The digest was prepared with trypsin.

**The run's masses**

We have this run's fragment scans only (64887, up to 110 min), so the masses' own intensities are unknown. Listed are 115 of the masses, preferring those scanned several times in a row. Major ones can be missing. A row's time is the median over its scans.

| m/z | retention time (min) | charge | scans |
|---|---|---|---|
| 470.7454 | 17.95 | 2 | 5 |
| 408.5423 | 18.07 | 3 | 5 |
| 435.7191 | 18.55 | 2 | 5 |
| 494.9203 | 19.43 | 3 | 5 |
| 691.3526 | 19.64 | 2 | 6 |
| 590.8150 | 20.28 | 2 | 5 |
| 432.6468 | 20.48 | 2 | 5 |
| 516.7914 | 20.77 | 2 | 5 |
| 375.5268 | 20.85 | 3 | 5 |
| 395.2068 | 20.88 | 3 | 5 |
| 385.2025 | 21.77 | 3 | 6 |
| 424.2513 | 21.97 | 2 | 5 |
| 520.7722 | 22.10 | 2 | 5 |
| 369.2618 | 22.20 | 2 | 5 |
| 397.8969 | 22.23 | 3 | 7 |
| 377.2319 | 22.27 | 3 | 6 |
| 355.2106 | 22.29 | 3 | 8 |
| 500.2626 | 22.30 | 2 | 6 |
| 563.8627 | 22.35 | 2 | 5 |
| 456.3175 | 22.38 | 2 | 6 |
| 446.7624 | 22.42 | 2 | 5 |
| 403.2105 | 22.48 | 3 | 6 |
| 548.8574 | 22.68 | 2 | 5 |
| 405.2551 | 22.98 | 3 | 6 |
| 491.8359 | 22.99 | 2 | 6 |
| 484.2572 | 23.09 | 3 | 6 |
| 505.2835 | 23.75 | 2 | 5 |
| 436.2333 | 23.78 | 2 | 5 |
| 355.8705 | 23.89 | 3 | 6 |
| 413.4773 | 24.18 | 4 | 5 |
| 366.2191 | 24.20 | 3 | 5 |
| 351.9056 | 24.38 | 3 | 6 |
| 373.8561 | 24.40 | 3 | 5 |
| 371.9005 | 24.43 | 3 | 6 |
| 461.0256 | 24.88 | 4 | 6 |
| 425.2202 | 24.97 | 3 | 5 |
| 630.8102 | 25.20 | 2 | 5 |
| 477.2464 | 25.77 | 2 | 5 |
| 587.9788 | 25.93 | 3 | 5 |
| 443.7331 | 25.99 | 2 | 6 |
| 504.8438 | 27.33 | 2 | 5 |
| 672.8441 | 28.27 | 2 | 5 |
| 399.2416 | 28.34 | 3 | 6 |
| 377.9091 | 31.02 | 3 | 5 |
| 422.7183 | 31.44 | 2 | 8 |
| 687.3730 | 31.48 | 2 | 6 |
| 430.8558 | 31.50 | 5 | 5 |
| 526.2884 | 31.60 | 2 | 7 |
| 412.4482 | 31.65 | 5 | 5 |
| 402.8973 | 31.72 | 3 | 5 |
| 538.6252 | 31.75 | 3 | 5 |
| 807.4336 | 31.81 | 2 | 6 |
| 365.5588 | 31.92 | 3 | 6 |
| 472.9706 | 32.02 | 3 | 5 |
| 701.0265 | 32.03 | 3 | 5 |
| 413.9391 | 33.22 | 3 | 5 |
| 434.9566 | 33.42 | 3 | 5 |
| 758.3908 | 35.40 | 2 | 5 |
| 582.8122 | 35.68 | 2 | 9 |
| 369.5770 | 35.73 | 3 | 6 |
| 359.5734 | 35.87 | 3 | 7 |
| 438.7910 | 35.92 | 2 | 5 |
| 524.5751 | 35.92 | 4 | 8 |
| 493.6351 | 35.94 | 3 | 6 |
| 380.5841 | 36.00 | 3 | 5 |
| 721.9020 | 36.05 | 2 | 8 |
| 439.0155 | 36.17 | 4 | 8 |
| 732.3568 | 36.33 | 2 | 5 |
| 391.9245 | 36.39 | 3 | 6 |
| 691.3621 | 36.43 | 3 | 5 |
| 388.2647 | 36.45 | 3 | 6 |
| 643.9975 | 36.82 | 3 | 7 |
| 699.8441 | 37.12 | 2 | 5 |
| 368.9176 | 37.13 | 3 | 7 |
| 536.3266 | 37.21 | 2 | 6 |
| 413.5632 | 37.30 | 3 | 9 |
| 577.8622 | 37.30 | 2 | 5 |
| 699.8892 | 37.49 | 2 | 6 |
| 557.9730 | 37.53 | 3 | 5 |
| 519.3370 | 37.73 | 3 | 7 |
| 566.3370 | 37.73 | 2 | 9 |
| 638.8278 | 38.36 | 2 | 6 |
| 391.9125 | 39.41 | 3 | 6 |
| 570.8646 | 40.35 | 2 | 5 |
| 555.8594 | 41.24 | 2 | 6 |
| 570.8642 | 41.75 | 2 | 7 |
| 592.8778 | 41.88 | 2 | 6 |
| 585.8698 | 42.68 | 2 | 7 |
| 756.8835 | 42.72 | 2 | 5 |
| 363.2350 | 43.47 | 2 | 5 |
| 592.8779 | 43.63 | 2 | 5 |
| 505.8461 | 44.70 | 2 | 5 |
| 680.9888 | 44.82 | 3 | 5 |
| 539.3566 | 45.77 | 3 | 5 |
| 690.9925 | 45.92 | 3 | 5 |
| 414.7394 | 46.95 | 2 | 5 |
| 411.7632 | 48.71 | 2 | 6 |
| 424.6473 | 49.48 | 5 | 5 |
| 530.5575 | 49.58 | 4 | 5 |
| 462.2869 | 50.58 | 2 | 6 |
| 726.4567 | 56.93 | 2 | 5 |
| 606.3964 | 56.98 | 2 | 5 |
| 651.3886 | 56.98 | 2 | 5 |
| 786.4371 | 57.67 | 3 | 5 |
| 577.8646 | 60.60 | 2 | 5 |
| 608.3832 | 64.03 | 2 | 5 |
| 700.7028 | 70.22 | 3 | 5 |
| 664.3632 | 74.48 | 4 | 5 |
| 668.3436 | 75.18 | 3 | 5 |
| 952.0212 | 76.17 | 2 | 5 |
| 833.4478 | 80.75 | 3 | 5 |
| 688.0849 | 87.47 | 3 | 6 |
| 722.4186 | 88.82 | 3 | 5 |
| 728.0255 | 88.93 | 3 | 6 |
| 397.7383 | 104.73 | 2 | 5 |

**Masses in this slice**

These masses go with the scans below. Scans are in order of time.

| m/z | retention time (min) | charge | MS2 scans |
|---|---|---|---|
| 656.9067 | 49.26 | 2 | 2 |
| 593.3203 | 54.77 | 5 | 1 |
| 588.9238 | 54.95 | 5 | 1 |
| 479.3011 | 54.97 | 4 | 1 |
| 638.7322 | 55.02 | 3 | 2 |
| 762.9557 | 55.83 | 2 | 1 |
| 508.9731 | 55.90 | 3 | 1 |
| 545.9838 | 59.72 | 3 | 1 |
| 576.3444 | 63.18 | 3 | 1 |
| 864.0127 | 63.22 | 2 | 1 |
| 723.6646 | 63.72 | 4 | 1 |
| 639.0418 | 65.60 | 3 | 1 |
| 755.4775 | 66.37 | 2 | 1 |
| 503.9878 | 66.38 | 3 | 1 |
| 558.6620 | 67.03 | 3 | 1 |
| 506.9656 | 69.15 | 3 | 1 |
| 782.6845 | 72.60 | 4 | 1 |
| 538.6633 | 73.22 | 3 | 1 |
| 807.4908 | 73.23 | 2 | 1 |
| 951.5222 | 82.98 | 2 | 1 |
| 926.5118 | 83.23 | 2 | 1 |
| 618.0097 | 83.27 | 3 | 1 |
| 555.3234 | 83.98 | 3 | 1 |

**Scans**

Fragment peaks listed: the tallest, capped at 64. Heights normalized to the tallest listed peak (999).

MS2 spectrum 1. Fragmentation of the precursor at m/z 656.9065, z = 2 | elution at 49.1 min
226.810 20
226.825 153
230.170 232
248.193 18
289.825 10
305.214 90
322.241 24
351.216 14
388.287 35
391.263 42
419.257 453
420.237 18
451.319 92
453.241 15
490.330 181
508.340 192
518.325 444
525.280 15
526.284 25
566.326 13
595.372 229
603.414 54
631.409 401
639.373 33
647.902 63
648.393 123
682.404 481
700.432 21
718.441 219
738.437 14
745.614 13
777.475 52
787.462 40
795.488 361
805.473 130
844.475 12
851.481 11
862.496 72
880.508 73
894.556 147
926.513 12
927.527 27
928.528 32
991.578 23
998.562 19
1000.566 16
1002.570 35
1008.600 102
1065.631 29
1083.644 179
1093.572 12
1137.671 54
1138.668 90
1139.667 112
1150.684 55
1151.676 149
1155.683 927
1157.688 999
What it could be: {"[TMTpro]-NVLSSGK[TMTpro]": 0.99}
Peak assignments: 682.40 y4+; 419.26 b1+; 518.33 b2+; 631.41 b3+; 795.49 y5+; 595.37 y3+; 718.44 b4+; 508.34 y2+; 490.33 a2+; 894.56 y6+; 805.47 b5+; 648.39 parent-NH3++; 451.32 y1+; 305.21 cleaved tag; 862.50 b6+; 647.90 parent-H2O++; 603.41 a3+; 777.48 y5-H2O+; 391.26 a1+; 787.46 b5-H2O+; 700.43 b4-H2O+

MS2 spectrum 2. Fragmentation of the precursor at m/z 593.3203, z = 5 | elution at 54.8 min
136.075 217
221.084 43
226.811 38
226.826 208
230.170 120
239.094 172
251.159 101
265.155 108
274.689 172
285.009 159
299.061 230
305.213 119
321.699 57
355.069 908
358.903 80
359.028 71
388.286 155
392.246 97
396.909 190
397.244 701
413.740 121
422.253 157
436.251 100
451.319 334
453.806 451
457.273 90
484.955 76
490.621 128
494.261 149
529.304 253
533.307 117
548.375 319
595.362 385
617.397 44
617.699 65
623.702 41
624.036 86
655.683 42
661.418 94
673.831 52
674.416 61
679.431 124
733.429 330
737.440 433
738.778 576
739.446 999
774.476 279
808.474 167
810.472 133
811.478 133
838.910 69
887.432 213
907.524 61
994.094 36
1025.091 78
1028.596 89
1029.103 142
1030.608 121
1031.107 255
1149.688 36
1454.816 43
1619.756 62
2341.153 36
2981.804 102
What it could be: {"[TMTpro]-SHLK[TMTpro]DPTTQYYTGEYPK[TMTpro], carrying a sodium ion in place of a proton (+21.982 Da) at an undetermined site": 0.90}
Peak assignments: 397.24 b5+++; 595.36 b5++; 451.32 y1+; 548.38 y2+; 529.30 b2+; 136.08 Imm-Y; 887.43 y12++; 274.69 y2++; 305.21 cleaved tag; 265.16 b2++; 392.25 b1+; 661.42 internal-LK[TMTpro]D; 358.90 b4+++; 838.91 y11++; 321.70 b3++; 673.83 y8++

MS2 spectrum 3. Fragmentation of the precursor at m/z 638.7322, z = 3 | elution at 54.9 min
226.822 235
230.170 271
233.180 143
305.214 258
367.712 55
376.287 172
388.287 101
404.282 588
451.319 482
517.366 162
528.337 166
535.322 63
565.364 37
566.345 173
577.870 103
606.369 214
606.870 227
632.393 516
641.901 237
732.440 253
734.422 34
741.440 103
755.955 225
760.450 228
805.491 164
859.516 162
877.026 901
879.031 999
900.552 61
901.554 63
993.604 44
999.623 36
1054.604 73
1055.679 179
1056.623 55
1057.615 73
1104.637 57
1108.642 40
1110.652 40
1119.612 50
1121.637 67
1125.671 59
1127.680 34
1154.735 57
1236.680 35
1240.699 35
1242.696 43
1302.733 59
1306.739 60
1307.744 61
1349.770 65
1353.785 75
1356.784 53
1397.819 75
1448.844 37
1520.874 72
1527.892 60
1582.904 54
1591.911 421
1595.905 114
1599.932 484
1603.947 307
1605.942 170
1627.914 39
What it could be: {"[TMTpro]-VIDQVGK[TMTpro]DK[TMTpro]": 0.99}
Peak assignments: 404.28 b1+; 632.39 b3+; 451.32 y1+; 305.21 cleaved tag; 732.44 b8++; 641.90 y6++; 760.45 b4+; 755.96 y8++; 566.35 y2+; 376.29 a1+; 528.34 y4++; 517.37 b2+; 859.52 b5+; 577.87 y5++; 1397.82 y7+; 1154.74 y5+

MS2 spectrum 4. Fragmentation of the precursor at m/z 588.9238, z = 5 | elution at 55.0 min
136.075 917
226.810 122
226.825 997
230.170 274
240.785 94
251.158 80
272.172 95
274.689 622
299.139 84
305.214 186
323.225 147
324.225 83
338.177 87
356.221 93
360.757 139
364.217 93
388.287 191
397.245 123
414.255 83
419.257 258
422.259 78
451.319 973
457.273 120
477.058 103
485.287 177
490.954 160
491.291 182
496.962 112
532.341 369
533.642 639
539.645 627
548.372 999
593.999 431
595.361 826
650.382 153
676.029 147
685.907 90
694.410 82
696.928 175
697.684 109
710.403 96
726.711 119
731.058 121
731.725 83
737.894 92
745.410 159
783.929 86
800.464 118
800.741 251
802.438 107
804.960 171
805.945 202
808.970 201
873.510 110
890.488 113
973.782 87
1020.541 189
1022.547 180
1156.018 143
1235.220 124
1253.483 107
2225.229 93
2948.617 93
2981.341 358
Against scan 2, the neutral mass is about 21.98 Da lighter. Recurring here: scan 2's b5++, b5+++, y1+, y2+ and y2++.
What it could be: {"[TMTpro]-SHLK[TMTpro]DPTTQYYTGEYPK[TMTpro]": 0.99}
Peak assignments: 548.37 y2+; 451.32 y1+; 136.08 Imm-Y; 595.36 b5++; 539.65 b9+++; 274.69 y2++; 594.00 b10+++; 808.97 b9++; 305.21 cleaved tag; 1022.55 b12++; 397.25 b5+++; 890.49 b10++; 496.96 b8+++; 356.22 y3++; 694.41 b7++

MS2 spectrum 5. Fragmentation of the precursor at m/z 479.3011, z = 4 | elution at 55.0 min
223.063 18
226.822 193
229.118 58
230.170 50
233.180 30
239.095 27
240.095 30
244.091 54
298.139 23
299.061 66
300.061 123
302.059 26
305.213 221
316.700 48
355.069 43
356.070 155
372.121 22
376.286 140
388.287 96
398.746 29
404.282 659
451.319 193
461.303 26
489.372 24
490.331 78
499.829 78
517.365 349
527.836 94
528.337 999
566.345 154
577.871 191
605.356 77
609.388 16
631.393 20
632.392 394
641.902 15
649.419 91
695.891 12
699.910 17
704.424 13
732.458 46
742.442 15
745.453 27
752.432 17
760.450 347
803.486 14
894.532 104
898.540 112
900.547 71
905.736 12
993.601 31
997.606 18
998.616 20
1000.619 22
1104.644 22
The same neutral mass as scan 3, in a different charge state and at about the same time. Shared peaks include scan 3's b2+, b3+, b4+, y1+, y2+, y4++, y5++ and y6++.
What it could be: {"[TMTpro]-VIDQVGK[TMTpro]DK[TMTpro]": 0.99}
Peak assignments: 528.34 y4++; 404.28 b1+; 632.39 b3+; 517.37 b2+; 760.45 b4+; 305.21 cleaved tag; 451.32 y1+; 577.87 y5++; 566.35 y2+; 376.29 a1+; 490.33 internal-GK[TMTpro]; 499.83 y3++; 605.36 internal-GK[TMTpro]D; 229.12 internal-ID; 244.09 internal-DQ; 732.46 a4+; 489.37 a2+; 641.90 y6++; 742.44 b4-H2O+; 704.42 internal-VGK[TMTpro]D

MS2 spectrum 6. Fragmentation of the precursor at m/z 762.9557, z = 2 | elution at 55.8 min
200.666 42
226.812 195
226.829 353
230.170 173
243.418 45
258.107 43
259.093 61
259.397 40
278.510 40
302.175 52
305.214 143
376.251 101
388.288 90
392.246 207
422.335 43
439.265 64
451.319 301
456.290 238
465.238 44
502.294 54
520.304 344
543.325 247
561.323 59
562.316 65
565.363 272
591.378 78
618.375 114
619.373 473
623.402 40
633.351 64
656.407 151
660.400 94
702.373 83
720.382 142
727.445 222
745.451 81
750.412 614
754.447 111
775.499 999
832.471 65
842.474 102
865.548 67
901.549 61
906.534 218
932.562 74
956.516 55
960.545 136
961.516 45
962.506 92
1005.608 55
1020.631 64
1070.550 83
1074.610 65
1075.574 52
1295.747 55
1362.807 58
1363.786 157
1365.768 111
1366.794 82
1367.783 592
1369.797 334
What it could be: {"[TMTpro]-SQVMPINK[TMTpro]": 0.99}
Peak assignments: 775.50 y4+; 750.41 b4+; 619.37 b3+; 520.30 b2+; 451.32 y1+; 565.36 y2+; 906.53 y5+; 392.25 b1+; 305.21 cleaved tag; 960.55 b6+; 754.45 parent-NH3++; 591.38 a3+; 1005.61 y6+; 502.29 b2-H2O+

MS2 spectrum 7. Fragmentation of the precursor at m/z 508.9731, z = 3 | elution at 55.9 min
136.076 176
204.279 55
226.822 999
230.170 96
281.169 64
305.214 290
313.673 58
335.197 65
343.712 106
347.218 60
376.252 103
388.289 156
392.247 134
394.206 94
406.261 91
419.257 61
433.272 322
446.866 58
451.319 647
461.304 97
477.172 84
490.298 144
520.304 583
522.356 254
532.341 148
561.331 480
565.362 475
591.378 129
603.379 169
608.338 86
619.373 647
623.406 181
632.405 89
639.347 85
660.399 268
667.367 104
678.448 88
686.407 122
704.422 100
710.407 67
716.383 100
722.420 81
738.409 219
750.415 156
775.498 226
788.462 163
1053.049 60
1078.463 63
The same neutral mass as scan 6, in a different charge state and at about the same time. Shared peaks include that scan's b1+, b2+, b3+, b4+, y1+, y2+ and y4+.
What it could be: {"[TMTpro]-SQVMPINK[TMTpro]": 0.99}
Peak assignments: 451.32 y1+; 619.37 b3+; 520.30 b2+; 565.36 y2+; 305.21 cleaved tag; 775.50 y4+; 750.42 b4+; 392.25 b1+; 591.38 a3+; 678.45 y3+; 722.42 a4+
Apparently also in the isolation window: [TMTpro]-AQGVQLTAK[TMTpro] [z=3] - 522.36 y2+; 561.33 b3+; 623.41 y3+; 660.40 b4+; 788.46 b5+

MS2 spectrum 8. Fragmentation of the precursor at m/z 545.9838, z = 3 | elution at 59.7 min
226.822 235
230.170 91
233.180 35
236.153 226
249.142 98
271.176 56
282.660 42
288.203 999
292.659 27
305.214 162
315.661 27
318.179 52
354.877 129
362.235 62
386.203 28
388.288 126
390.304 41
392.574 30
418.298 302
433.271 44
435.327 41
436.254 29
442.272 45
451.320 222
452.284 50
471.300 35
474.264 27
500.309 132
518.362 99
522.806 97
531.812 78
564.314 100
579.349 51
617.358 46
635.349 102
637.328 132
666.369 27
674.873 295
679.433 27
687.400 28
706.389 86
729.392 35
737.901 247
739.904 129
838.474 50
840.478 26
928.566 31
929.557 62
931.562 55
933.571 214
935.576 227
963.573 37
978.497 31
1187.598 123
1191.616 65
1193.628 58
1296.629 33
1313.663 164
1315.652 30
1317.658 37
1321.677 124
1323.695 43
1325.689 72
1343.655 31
What it could be: {"[TMTpro]-FK[TMTpro]DYADLR": 0.75, "something else": 0.25}
Peak assignments: 288.20 y2+; 674.87 b6++; 305.21 cleaved tag; 637.33 y5+; 500.31 b3++; 271.18 y2-NH3+; 452.28 b1+; 617.36 b5++; 386.20 y3-NH3+; 474.26 y4+

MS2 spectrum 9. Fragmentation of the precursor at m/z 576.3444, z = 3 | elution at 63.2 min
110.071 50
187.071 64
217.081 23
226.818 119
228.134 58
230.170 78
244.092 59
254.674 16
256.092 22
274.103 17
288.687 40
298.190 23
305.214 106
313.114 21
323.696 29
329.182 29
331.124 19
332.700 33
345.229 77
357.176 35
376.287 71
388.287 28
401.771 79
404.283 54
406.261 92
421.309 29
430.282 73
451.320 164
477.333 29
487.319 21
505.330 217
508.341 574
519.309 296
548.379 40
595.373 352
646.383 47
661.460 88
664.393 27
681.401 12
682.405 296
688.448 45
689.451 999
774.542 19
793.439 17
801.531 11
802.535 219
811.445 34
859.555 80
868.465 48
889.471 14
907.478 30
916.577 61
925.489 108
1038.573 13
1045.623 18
What it could be: {"[TMTpro]-TVAILGGESSGK[TMTpro]": 0.99}
Peak assignments: 689.45 b4+; 508.34 y2+; 595.37 y3+; 682.41 y4+; 802.54 b5+; 505.33 b2+; 451.32 y1+; 925.49 y7+; 305.21 cleaved tag; 406.26 b1+; 661.46 a4+; 859.56 b6+; 187.07 internal-GE; 916.58 b7+; 244.09 internal-GGE; 228.13 internal-LGG; 868.47 y6+; 357.18 internal-LGGE; 811.45 y5+; 332.70 y4-H2O++; 907.48 y7-H2O+; 477.33 a2+; 664.39 y4-H2O+; 298.19 y3++; 217.08 internal-ES; 256.09 internal-GES-H2O; 487.32 b2-H2O+; 331.12 internal-GGES; 774.54 a5+; 1045.62 b8+; 793.44 y5-H2O+; 274.10 internal-GES; 254.67 y2++; 1038.57 y8+

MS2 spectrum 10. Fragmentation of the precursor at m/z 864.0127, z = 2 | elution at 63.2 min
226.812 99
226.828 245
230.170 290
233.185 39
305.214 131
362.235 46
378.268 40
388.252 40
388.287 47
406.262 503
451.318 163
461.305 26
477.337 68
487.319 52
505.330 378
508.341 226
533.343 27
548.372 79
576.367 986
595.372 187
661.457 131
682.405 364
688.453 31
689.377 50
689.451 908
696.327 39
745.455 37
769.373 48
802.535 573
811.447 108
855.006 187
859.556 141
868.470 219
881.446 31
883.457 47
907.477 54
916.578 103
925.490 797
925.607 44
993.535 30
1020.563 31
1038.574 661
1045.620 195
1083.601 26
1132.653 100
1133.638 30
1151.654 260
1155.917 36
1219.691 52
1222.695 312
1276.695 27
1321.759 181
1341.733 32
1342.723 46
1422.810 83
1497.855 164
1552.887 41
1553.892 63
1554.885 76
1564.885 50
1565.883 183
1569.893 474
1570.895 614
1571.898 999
Same neutral mass as scan 9, in a different charge state and at about the same time. Recurring here: that scan's y1+, y2+, y3+, y4+, y5+, y6+, y7+ and y8+.
What it could be: {"[TMTpro]-TVAILGGESSGK[TMTpro]": 0.99}
Peak assignments: 576.37 b3+; 689.45 b4+; 925.49 y7+; 1038.57 y8+; 802.54 b5+; 406.26 b1+; 505.33 b2+; 682.41 y4+; 1222.70 y10+; 1151.65 y9+; 508.34 y2+; 868.47 y6+; 1045.62 b8+; 595.37 y3+; 855.01 parent-H2O++; 1321.76 y11+; 451.32 y1+; 859.56 b6+; 661.46 a4+; 305.21 cleaved tag; 811.45 y5+; 916.58 b7+; 1132.65 b9+; 548.37 a3+; 477.34 a2+; 907.48 y7-H2O+; 487.32 b2-H2O+; 1219.69 b10+; 378.27 a1+; 1020.56 y8-H2O+; 1133.64 y9-H2O+; 1276.70 b11+

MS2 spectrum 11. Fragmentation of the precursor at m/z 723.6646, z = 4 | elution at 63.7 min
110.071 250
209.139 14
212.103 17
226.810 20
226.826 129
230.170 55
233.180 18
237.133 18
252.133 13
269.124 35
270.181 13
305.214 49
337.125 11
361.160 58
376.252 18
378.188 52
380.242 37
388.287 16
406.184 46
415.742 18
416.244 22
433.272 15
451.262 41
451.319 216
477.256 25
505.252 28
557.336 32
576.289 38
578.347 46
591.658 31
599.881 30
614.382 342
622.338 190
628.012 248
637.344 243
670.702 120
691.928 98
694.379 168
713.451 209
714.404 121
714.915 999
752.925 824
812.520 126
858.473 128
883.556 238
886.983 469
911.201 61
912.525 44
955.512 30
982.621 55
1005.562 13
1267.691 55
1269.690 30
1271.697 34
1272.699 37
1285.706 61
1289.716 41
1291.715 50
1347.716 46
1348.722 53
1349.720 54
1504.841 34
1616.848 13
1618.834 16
What it could be: {"[TMTpro]-QGIRPGTVIYDPNGHVAVVYK[TMTpro]": 0.99}
Peak assignments: 752.93 b11++; 886.98 b14++; 614.38 y2+; 110.07 Imm-H; 637.34 b15+++; 883.56 y5+; 451.32 y1+; 713.45 y3+; 858.47 b13++; 812.52 y4+; 982.62 y6+; 305.21 cleaved tag; 406.18 internal-PNGH; 576.29 internal-PNGHVA; 380.24 b4++; 269.12 internal-PNG; 1504.84 b11+; 557.34 b8++; 955.51 b15++; 505.25 internal-PNGHV; 237.13 internal-HV; 212.10 internal-PN; 433.27 b1+; 209.14 internal-HV-CO; 270.18 internal-VAV

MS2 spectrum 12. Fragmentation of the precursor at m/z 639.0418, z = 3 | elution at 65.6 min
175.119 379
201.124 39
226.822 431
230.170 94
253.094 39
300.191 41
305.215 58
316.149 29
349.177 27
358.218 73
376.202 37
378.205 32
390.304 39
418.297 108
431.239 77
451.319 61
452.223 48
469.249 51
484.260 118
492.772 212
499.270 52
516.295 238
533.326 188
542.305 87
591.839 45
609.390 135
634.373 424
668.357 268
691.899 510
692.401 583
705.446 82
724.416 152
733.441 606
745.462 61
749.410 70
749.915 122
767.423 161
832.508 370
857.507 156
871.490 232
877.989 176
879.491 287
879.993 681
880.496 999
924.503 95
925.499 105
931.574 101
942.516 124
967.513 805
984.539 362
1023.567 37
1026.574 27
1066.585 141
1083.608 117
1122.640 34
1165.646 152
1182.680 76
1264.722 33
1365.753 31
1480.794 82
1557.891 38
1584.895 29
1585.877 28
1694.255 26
What it could be: {"[TMTpro]-LDTVVVPTNRPMIR": 0.99}
Peak assignments: 967.51 y8-NH3+; 733.44 b4+; 692.40 y12++ isotope; 691.90 y12++; 634.37 b3+; 175.12 y1+; 832.51 b5+; 984.54 y8+; 516.30 y4+; 492.77 y8++; 533.33 b2+; 1165.65 y10-NH3+; 1066.59 y9-NH3+; 749.92 y13++ isotope; 484.26 y8-NH3++; 1083.61 y9+; 418.30 b1+; 931.57 b6+; 542.31 y9++; 1480.79 y13-NH3+; 705.45 a4+; 1182.68 y10+; 749.41 y13++; 305.22 cleaved tag; 499.27 y4-NH3+; 469.25 internal-PTNR; 591.84 y10++; 300.19 internal-TVV; 201.12 internal-TV; 390.30 a1+; 1264.72 y11-NH3+; 1365.75 y12-NH3+; 316.15 internal-DTV

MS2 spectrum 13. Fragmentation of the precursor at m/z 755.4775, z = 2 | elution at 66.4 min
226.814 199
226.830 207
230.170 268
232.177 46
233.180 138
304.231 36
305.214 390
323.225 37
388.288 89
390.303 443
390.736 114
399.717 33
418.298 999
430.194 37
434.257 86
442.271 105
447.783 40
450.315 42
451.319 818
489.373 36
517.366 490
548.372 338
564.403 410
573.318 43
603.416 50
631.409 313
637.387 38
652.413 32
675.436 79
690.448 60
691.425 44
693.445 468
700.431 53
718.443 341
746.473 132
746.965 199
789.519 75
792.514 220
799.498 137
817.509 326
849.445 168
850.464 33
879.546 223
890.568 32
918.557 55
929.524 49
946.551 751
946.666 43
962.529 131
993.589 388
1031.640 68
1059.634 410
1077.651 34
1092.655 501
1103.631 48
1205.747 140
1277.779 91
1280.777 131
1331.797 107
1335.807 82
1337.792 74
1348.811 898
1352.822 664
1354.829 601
What it could be: {"[TMTpro]-IVNSVEIK[TMTpro]": 0.99}
Peak assignments: 418.30 b1+; 451.32 y1+; 946.55 b6+; 1092.66 y7+; 517.37 b2+; 693.45 y3+; 390.30 a1+; 564.40 y2+; 1059.63 b7+; 305.21 cleaved tag; 993.59 y6+; 718.44 b4+; 817.51 b5+; 631.41 b3+; 879.55 y5+; 792.51 y4+; 746.97 parent-NH3++; 799.50 b5-H2O+; 746.47 parent-H2O++; 675.44 y3-H2O+; 789.52 a5+; 1031.64 a7+; 690.45 a4+; 918.56 a6+; 700.43 b4-H2O+; 603.42 a3+; 929.52 b6-NH3+; 430.19 internal-NSVE; 489.37 a2+

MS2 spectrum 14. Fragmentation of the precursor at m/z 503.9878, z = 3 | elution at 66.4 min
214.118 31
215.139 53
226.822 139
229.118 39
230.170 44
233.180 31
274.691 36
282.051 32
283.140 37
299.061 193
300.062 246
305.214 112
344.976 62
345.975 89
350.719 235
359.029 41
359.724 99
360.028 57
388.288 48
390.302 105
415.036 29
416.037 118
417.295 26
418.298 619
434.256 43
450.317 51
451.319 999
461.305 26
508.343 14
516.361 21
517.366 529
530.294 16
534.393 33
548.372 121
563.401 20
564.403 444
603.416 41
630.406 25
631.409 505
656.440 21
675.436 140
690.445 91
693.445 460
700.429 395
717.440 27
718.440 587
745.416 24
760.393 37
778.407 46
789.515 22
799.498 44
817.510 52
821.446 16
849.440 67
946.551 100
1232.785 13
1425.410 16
The same neutral mass as scan 13, in a different charge state and at about the same time. Recurring here: that scan's b2+, b3+, b4+, b5+, b6+, y1+, y2+ and y3+.
What it could be: {"[TMTpro]-IVNSVEIK[TMTpro]": 0.99}
Peak assignments: 451.32 y1+; 418.30 b1+; 718.44 b4+; 517.37 b2+; 631.41 b3+; 693.45 y3+; 564.40 y2+; 700.43 b4-H2O+; 675.44 y3-H2O+; 305.21 cleaved tag; 390.30 a1+; 946.55 b6+; 690.45 a4+; 817.51 b5+; 799.50 b5-H2O+; 603.42 a3+; 229.12 internal-VE; 214.12 internal-VN; 789.52 a5+

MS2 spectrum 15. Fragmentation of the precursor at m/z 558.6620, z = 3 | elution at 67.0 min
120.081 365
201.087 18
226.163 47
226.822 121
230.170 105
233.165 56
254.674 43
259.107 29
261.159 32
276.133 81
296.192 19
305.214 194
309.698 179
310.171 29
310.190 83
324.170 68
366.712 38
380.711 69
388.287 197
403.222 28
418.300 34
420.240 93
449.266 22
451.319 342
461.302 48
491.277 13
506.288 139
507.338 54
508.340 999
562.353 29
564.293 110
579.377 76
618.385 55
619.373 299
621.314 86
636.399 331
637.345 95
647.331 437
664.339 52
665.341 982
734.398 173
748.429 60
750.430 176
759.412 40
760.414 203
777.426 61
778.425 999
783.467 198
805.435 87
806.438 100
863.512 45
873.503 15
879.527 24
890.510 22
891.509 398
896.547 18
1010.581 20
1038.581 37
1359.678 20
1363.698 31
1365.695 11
What it could be: {"[TMTpro]-DSGTILFQGK[TMTpro]": 0.99}
Peak assignments: 508.34 y2+; 778.43 b5+; 665.34 b4+; 647.33 b4-H2O+; 891.51 b6+; 120.08 Imm-F; 451.32 y1+; 636.40 y3+; 619.37 y3-NH3+; 760.41 b5-H2O+; 783.47 y4+; 305.21 cleaved tag; 750.43 a5+; 564.29 b3+; 637.35 a4+; 420.24 b1+; 310.19 y3-NH3++; 276.13 internal-FQ; 233.17 internal-LF-CO; 618.39 y3-H2O+; 226.16 y1++; 863.51 a6+; 254.67 y2++; 1038.58 b7+; 261.16 internal-LF; 879.53 y5-NH3+; 1010.58 a7+; 896.55 y5+; 873.50 b6-H2O+

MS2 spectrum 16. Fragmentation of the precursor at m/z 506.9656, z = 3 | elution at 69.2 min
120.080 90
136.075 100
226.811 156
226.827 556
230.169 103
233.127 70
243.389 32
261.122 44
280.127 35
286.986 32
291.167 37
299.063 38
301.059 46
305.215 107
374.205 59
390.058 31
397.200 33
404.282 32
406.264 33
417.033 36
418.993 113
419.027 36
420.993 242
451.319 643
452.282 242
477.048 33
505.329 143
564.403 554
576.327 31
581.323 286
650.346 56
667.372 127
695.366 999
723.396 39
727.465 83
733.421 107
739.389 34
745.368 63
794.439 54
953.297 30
What it could be: {"[TMTpro]-FENPYLK[TMTpro]": 0.98}
Peak assignments: 695.37 b3+; 451.32 y1+; 564.40 y2+; 581.32 b2+; 452.28 b1+; 667.37 a3+; 305.22 cleaved tag; 136.08 Imm-Y; 120.08 Imm-F; 727.47 y3+; 233.13 internal-PY-CO; 374.21 internal-PYL; 261.12 internal-PY

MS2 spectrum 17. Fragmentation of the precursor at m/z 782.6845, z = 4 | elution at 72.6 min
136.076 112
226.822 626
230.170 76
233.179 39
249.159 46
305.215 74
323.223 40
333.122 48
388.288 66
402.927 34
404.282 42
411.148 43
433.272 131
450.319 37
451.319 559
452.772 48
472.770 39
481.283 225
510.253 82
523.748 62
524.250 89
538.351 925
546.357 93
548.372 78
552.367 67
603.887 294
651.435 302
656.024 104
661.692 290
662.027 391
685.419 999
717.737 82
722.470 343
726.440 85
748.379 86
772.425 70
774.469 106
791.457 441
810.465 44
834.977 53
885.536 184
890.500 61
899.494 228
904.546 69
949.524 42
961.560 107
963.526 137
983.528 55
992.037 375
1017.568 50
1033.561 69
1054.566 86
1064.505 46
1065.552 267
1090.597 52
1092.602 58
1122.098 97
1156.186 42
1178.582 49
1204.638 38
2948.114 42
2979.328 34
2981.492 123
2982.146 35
What it could be: {"[TMTpro]-QLLDK[TMTpro]YPDSEQGM[Oxidation]IYAISK[TMTpro]": 0.99}
Peak assignments: 685.42 b6++; 538.35 y2+; 451.32 y1+; 791.46 b8++; 992.04 b12++; 722.47 y4+; 651.44 y3+; 603.89 b5++; 1065.55 b13++; 899.49 b10++; 885.54 y5+; 963.53 b11++; 433.27 b1+; 136.08 Imm-Y; 774.47 b4+; 1122.10 b14++; 546.36 b2+; 305.22 cleaved tag; 983.53 b12-NH3++; 834.98 b9++; 333.12 internal-QGM[Oxidation]

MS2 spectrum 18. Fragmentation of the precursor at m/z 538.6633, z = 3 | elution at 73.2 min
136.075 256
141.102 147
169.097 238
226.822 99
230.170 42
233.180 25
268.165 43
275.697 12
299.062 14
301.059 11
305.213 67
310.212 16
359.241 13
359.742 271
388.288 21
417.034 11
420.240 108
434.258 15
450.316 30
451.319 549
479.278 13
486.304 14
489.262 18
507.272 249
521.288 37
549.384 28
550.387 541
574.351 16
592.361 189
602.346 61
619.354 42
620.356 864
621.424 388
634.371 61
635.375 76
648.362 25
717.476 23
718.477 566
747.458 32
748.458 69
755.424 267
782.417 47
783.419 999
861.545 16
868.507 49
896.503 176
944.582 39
What it could be: {"[TMTpro]-DSLYIPAVK[TMTpro]": 0.85, "[TMTpro]-DSIYIPAVK[TMTpro]": 0.10}
Peak assignments under the best match: 783.42 b4+; 620.36 b3+; 718.48 y4+; 451.32 y1+; 550.39 y2+; 621.42 y3+; 359.74 y4++; 755.42 a4+; 136.08 Imm-Y; 507.27 b2+; 169.10 internal-PA; 592.36 a3+; 896.50 b5+; 141.10 internal-PA-CO; 420.24 b1+; 305.21 cleaved tag; 602.35 b3-H2O+; 868.51 a5+; 268.17 internal-PAV; 489.26 b2-H2O+; 479.28 a2+; 275.70 y2++

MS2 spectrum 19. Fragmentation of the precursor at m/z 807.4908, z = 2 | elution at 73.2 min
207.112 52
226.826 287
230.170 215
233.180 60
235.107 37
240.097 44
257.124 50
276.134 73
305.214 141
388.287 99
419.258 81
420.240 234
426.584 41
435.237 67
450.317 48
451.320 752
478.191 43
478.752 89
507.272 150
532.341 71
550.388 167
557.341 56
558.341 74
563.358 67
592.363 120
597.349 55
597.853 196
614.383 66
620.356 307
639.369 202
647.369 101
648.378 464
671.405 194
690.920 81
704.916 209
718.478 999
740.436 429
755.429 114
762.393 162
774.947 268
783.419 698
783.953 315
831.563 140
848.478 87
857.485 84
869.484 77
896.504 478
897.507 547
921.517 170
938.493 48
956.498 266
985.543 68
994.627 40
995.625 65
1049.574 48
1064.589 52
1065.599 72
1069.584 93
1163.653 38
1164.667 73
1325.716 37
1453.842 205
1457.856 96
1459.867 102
The same neutral mass as scan 18, at another charge and at about the same time. Shared peaks include that scan's b1+, b2+, b3+, b4+, b5+, y1+, y2+ and y4+.
What it could be: {"[TMTpro]-DSLYIPAVK[TMTpro]": 0.85, "[TMTpro]-DSIYIPAVK[TMTpro]": 0.10}
Peak assignments under the best match: 718.48 y4+; 451.32 y1+; 783.42 b4+; 897.51 b5+ isotope; 896.50 b5+; 620.36 b3+; 420.24 b1+; 550.39 y2+; 507.27 b2+; 305.21 cleaved tag; 831.56 y5+; 592.36 a3+; 755.43 a4+; 1064.59 b7+; 994.63 y6+; 1163.65 b8+

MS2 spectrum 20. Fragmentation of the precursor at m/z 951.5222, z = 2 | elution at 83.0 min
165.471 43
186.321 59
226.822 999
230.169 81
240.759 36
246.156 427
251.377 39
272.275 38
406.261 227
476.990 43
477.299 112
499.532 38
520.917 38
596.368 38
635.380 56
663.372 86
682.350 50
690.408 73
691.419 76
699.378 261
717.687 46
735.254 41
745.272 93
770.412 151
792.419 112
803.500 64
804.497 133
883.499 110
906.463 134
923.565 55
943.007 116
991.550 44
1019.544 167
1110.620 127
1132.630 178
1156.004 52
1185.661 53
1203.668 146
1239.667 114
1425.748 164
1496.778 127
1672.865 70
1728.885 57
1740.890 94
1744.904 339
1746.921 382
What it could be: {"[TMTpro]-TAWENIIAPQLDAR": 0.99}
Peak assignments: 246.16 y2+; 699.38 y6+; 406.26 b1+; 1132.63 b7+; 1019.54 b6+; 1425.75 y12+; 770.41 y7+; 1203.67 b8+; 906.46 b5+; 1496.78 y13+; 1110.62 y10+; 943.01 parent-NH3++; 1239.67 y11+; 477.30 b2+; 792.42 b4+; 883.50 y8+; 663.37 b3+; 635.38 a3+; 1185.66 b8-H2O+; 682.35 y6-NH3+; 991.55 a6+

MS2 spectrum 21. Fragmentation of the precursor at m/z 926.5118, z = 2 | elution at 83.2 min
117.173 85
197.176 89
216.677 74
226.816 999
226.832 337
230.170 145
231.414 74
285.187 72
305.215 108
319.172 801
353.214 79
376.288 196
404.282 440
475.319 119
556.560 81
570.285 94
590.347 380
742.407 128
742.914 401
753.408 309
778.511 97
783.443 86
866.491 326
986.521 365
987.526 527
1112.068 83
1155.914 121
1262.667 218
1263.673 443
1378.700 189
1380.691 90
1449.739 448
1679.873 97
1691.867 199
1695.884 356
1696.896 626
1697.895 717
What it could be: {"[TMTpro]-VADYIPALATVDGSR": 0.90}
Peak assignments: 319.17 y3+; 404.28 b1+; 590.35 b3+; 986.52 y10+; 866.49 b5+; 753.41 b4+; 1262.67 y12+; 376.29 a1+; 475.32 b2+; 305.22 cleaved tag

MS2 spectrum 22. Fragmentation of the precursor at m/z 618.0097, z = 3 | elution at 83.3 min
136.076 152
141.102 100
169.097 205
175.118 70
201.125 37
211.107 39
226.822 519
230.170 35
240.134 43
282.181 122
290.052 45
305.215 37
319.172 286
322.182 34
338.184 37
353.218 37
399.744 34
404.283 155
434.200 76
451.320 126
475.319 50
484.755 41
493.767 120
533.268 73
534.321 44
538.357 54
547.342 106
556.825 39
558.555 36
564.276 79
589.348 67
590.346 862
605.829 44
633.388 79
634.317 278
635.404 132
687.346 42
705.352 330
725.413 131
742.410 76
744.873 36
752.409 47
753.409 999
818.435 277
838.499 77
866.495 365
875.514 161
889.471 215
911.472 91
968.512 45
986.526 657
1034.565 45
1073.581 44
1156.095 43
Same neutral mass as scan 21, in a different charge state and at about the same time. Recurring here: that scan's b1+, b2+, b3+, b4+, b5+, y3+ and y10+.
What it could be: {"[TMTpro]-VADYIPALATVDGSR": 0.99}
Peak assignments: 753.41 b4+; 590.35 b3+; 986.53 y10+; 866.50 b5+; 705.35 y7+; 319.17 y3+; 634.32 y6+; 818.44 y8+; 889.47 y9+; 169.10 internal-PA; 404.28 b1+; 136.08 Imm-Y; 725.41 a4+; 282.18 internal-IPA; 493.77 y10++; 141.10 internal-PA-CO; 838.50 a5+; 434.20 y4+; 533.27 y5+; 175.12 y1+; 475.32 b2+; 968.51 y10-H2O+; 687.35 y7-H2O+; 484.76 y10-H2O++; 201.13 internal-TV; 305.22 cleaved tag; 353.22 internal-PALA

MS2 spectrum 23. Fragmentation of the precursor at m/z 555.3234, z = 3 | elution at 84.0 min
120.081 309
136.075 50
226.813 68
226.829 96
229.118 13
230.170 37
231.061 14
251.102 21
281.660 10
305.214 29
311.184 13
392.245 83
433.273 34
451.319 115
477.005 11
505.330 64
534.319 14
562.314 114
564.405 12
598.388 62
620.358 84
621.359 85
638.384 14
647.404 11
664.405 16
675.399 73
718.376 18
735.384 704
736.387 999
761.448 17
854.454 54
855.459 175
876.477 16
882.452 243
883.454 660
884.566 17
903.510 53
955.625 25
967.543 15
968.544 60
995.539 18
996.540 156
What it could be: {"[TMTpro]-QELLDYFK[TMTpro]": 0.99}
Peak assignments: 120.08 Imm-F; 451.32 y1+; 562.31 b2+; 675.40 b3+; 598.39 y2+; 903.51 b5+; 136.08 Imm-Y; 433.27 b1+; 305.21 cleaved tag; 761.45 y3+; 876.48 y4+; 534.32 a2+; 647.40 a3+

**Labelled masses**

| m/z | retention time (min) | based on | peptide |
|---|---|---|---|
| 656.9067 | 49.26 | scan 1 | [TMTpro]-NVLSSGK[TMTpro] |
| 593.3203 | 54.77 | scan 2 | [TMTpro]-SHLK[TMTpro]DPTTQYYTGEYPK[TMTpro] with a sodium ion in place of a proton (+21.982 Da) (unlocalised) |
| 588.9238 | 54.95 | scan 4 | [TMTpro]-SHLK[TMTpro]DPTTQYYTGEYPK[TMTpro] |
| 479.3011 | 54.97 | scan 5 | [TMTpro]-VIDQVGK[TMTpro]DK[TMTpro] |
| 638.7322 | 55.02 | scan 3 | [TMTpro]-VIDQVGK[TMTpro]DK[TMTpro] |
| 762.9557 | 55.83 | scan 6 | [TMTpro]-SQVMPINK[TMTpro] |
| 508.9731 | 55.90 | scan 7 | [TMTpro]-SQVMPINK[TMTpro] |
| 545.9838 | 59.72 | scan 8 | [TMTpro]-FK[TMTpro]DYADLR (uncertain) |
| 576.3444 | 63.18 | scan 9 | [TMTpro]-TVAILGGESSGK[TMTpro] |
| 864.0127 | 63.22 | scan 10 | [TMTpro]-TVAILGGESSGK[TMTpro] |
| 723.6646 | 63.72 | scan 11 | [TMTpro]-QGIRPGTVIYDPNGHVAVVYK[TMTpro] |
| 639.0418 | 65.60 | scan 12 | [TMTpro]-LDTVVVPTNRPMIR |
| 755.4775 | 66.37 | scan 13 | [TMTpro]-IVNSVEIK[TMTpro] |
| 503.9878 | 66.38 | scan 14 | [TMTpro]-IVNSVEIK[TMTpro] |
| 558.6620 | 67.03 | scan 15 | [TMTpro]-DSGTILFQGK[TMTpro] |
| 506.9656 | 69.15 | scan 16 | [TMTpro]-FENPYLK[TMTpro] |
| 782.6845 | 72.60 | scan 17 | [TMTpro]-QLLDK[TMTpro]YPDSEQGM[Oxidation]IYAISK[TMTpro] |
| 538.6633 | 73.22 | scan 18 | [TMTpro]-DSLYIPAVK[TMTpro] |
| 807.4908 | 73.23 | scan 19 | [TMTpro]-DSLYIPAVK[TMTpro] |
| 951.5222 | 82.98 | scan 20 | [TMTpro]-TAWENIIAPQLDAR |
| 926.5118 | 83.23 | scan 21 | [TMTpro]-VADYIPALATVDGSR |
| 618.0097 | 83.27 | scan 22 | [TMTpro]-VADYIPALATVDGSR |
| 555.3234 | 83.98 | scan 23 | [TMTpro]-QELLDYFK[TMTpro] |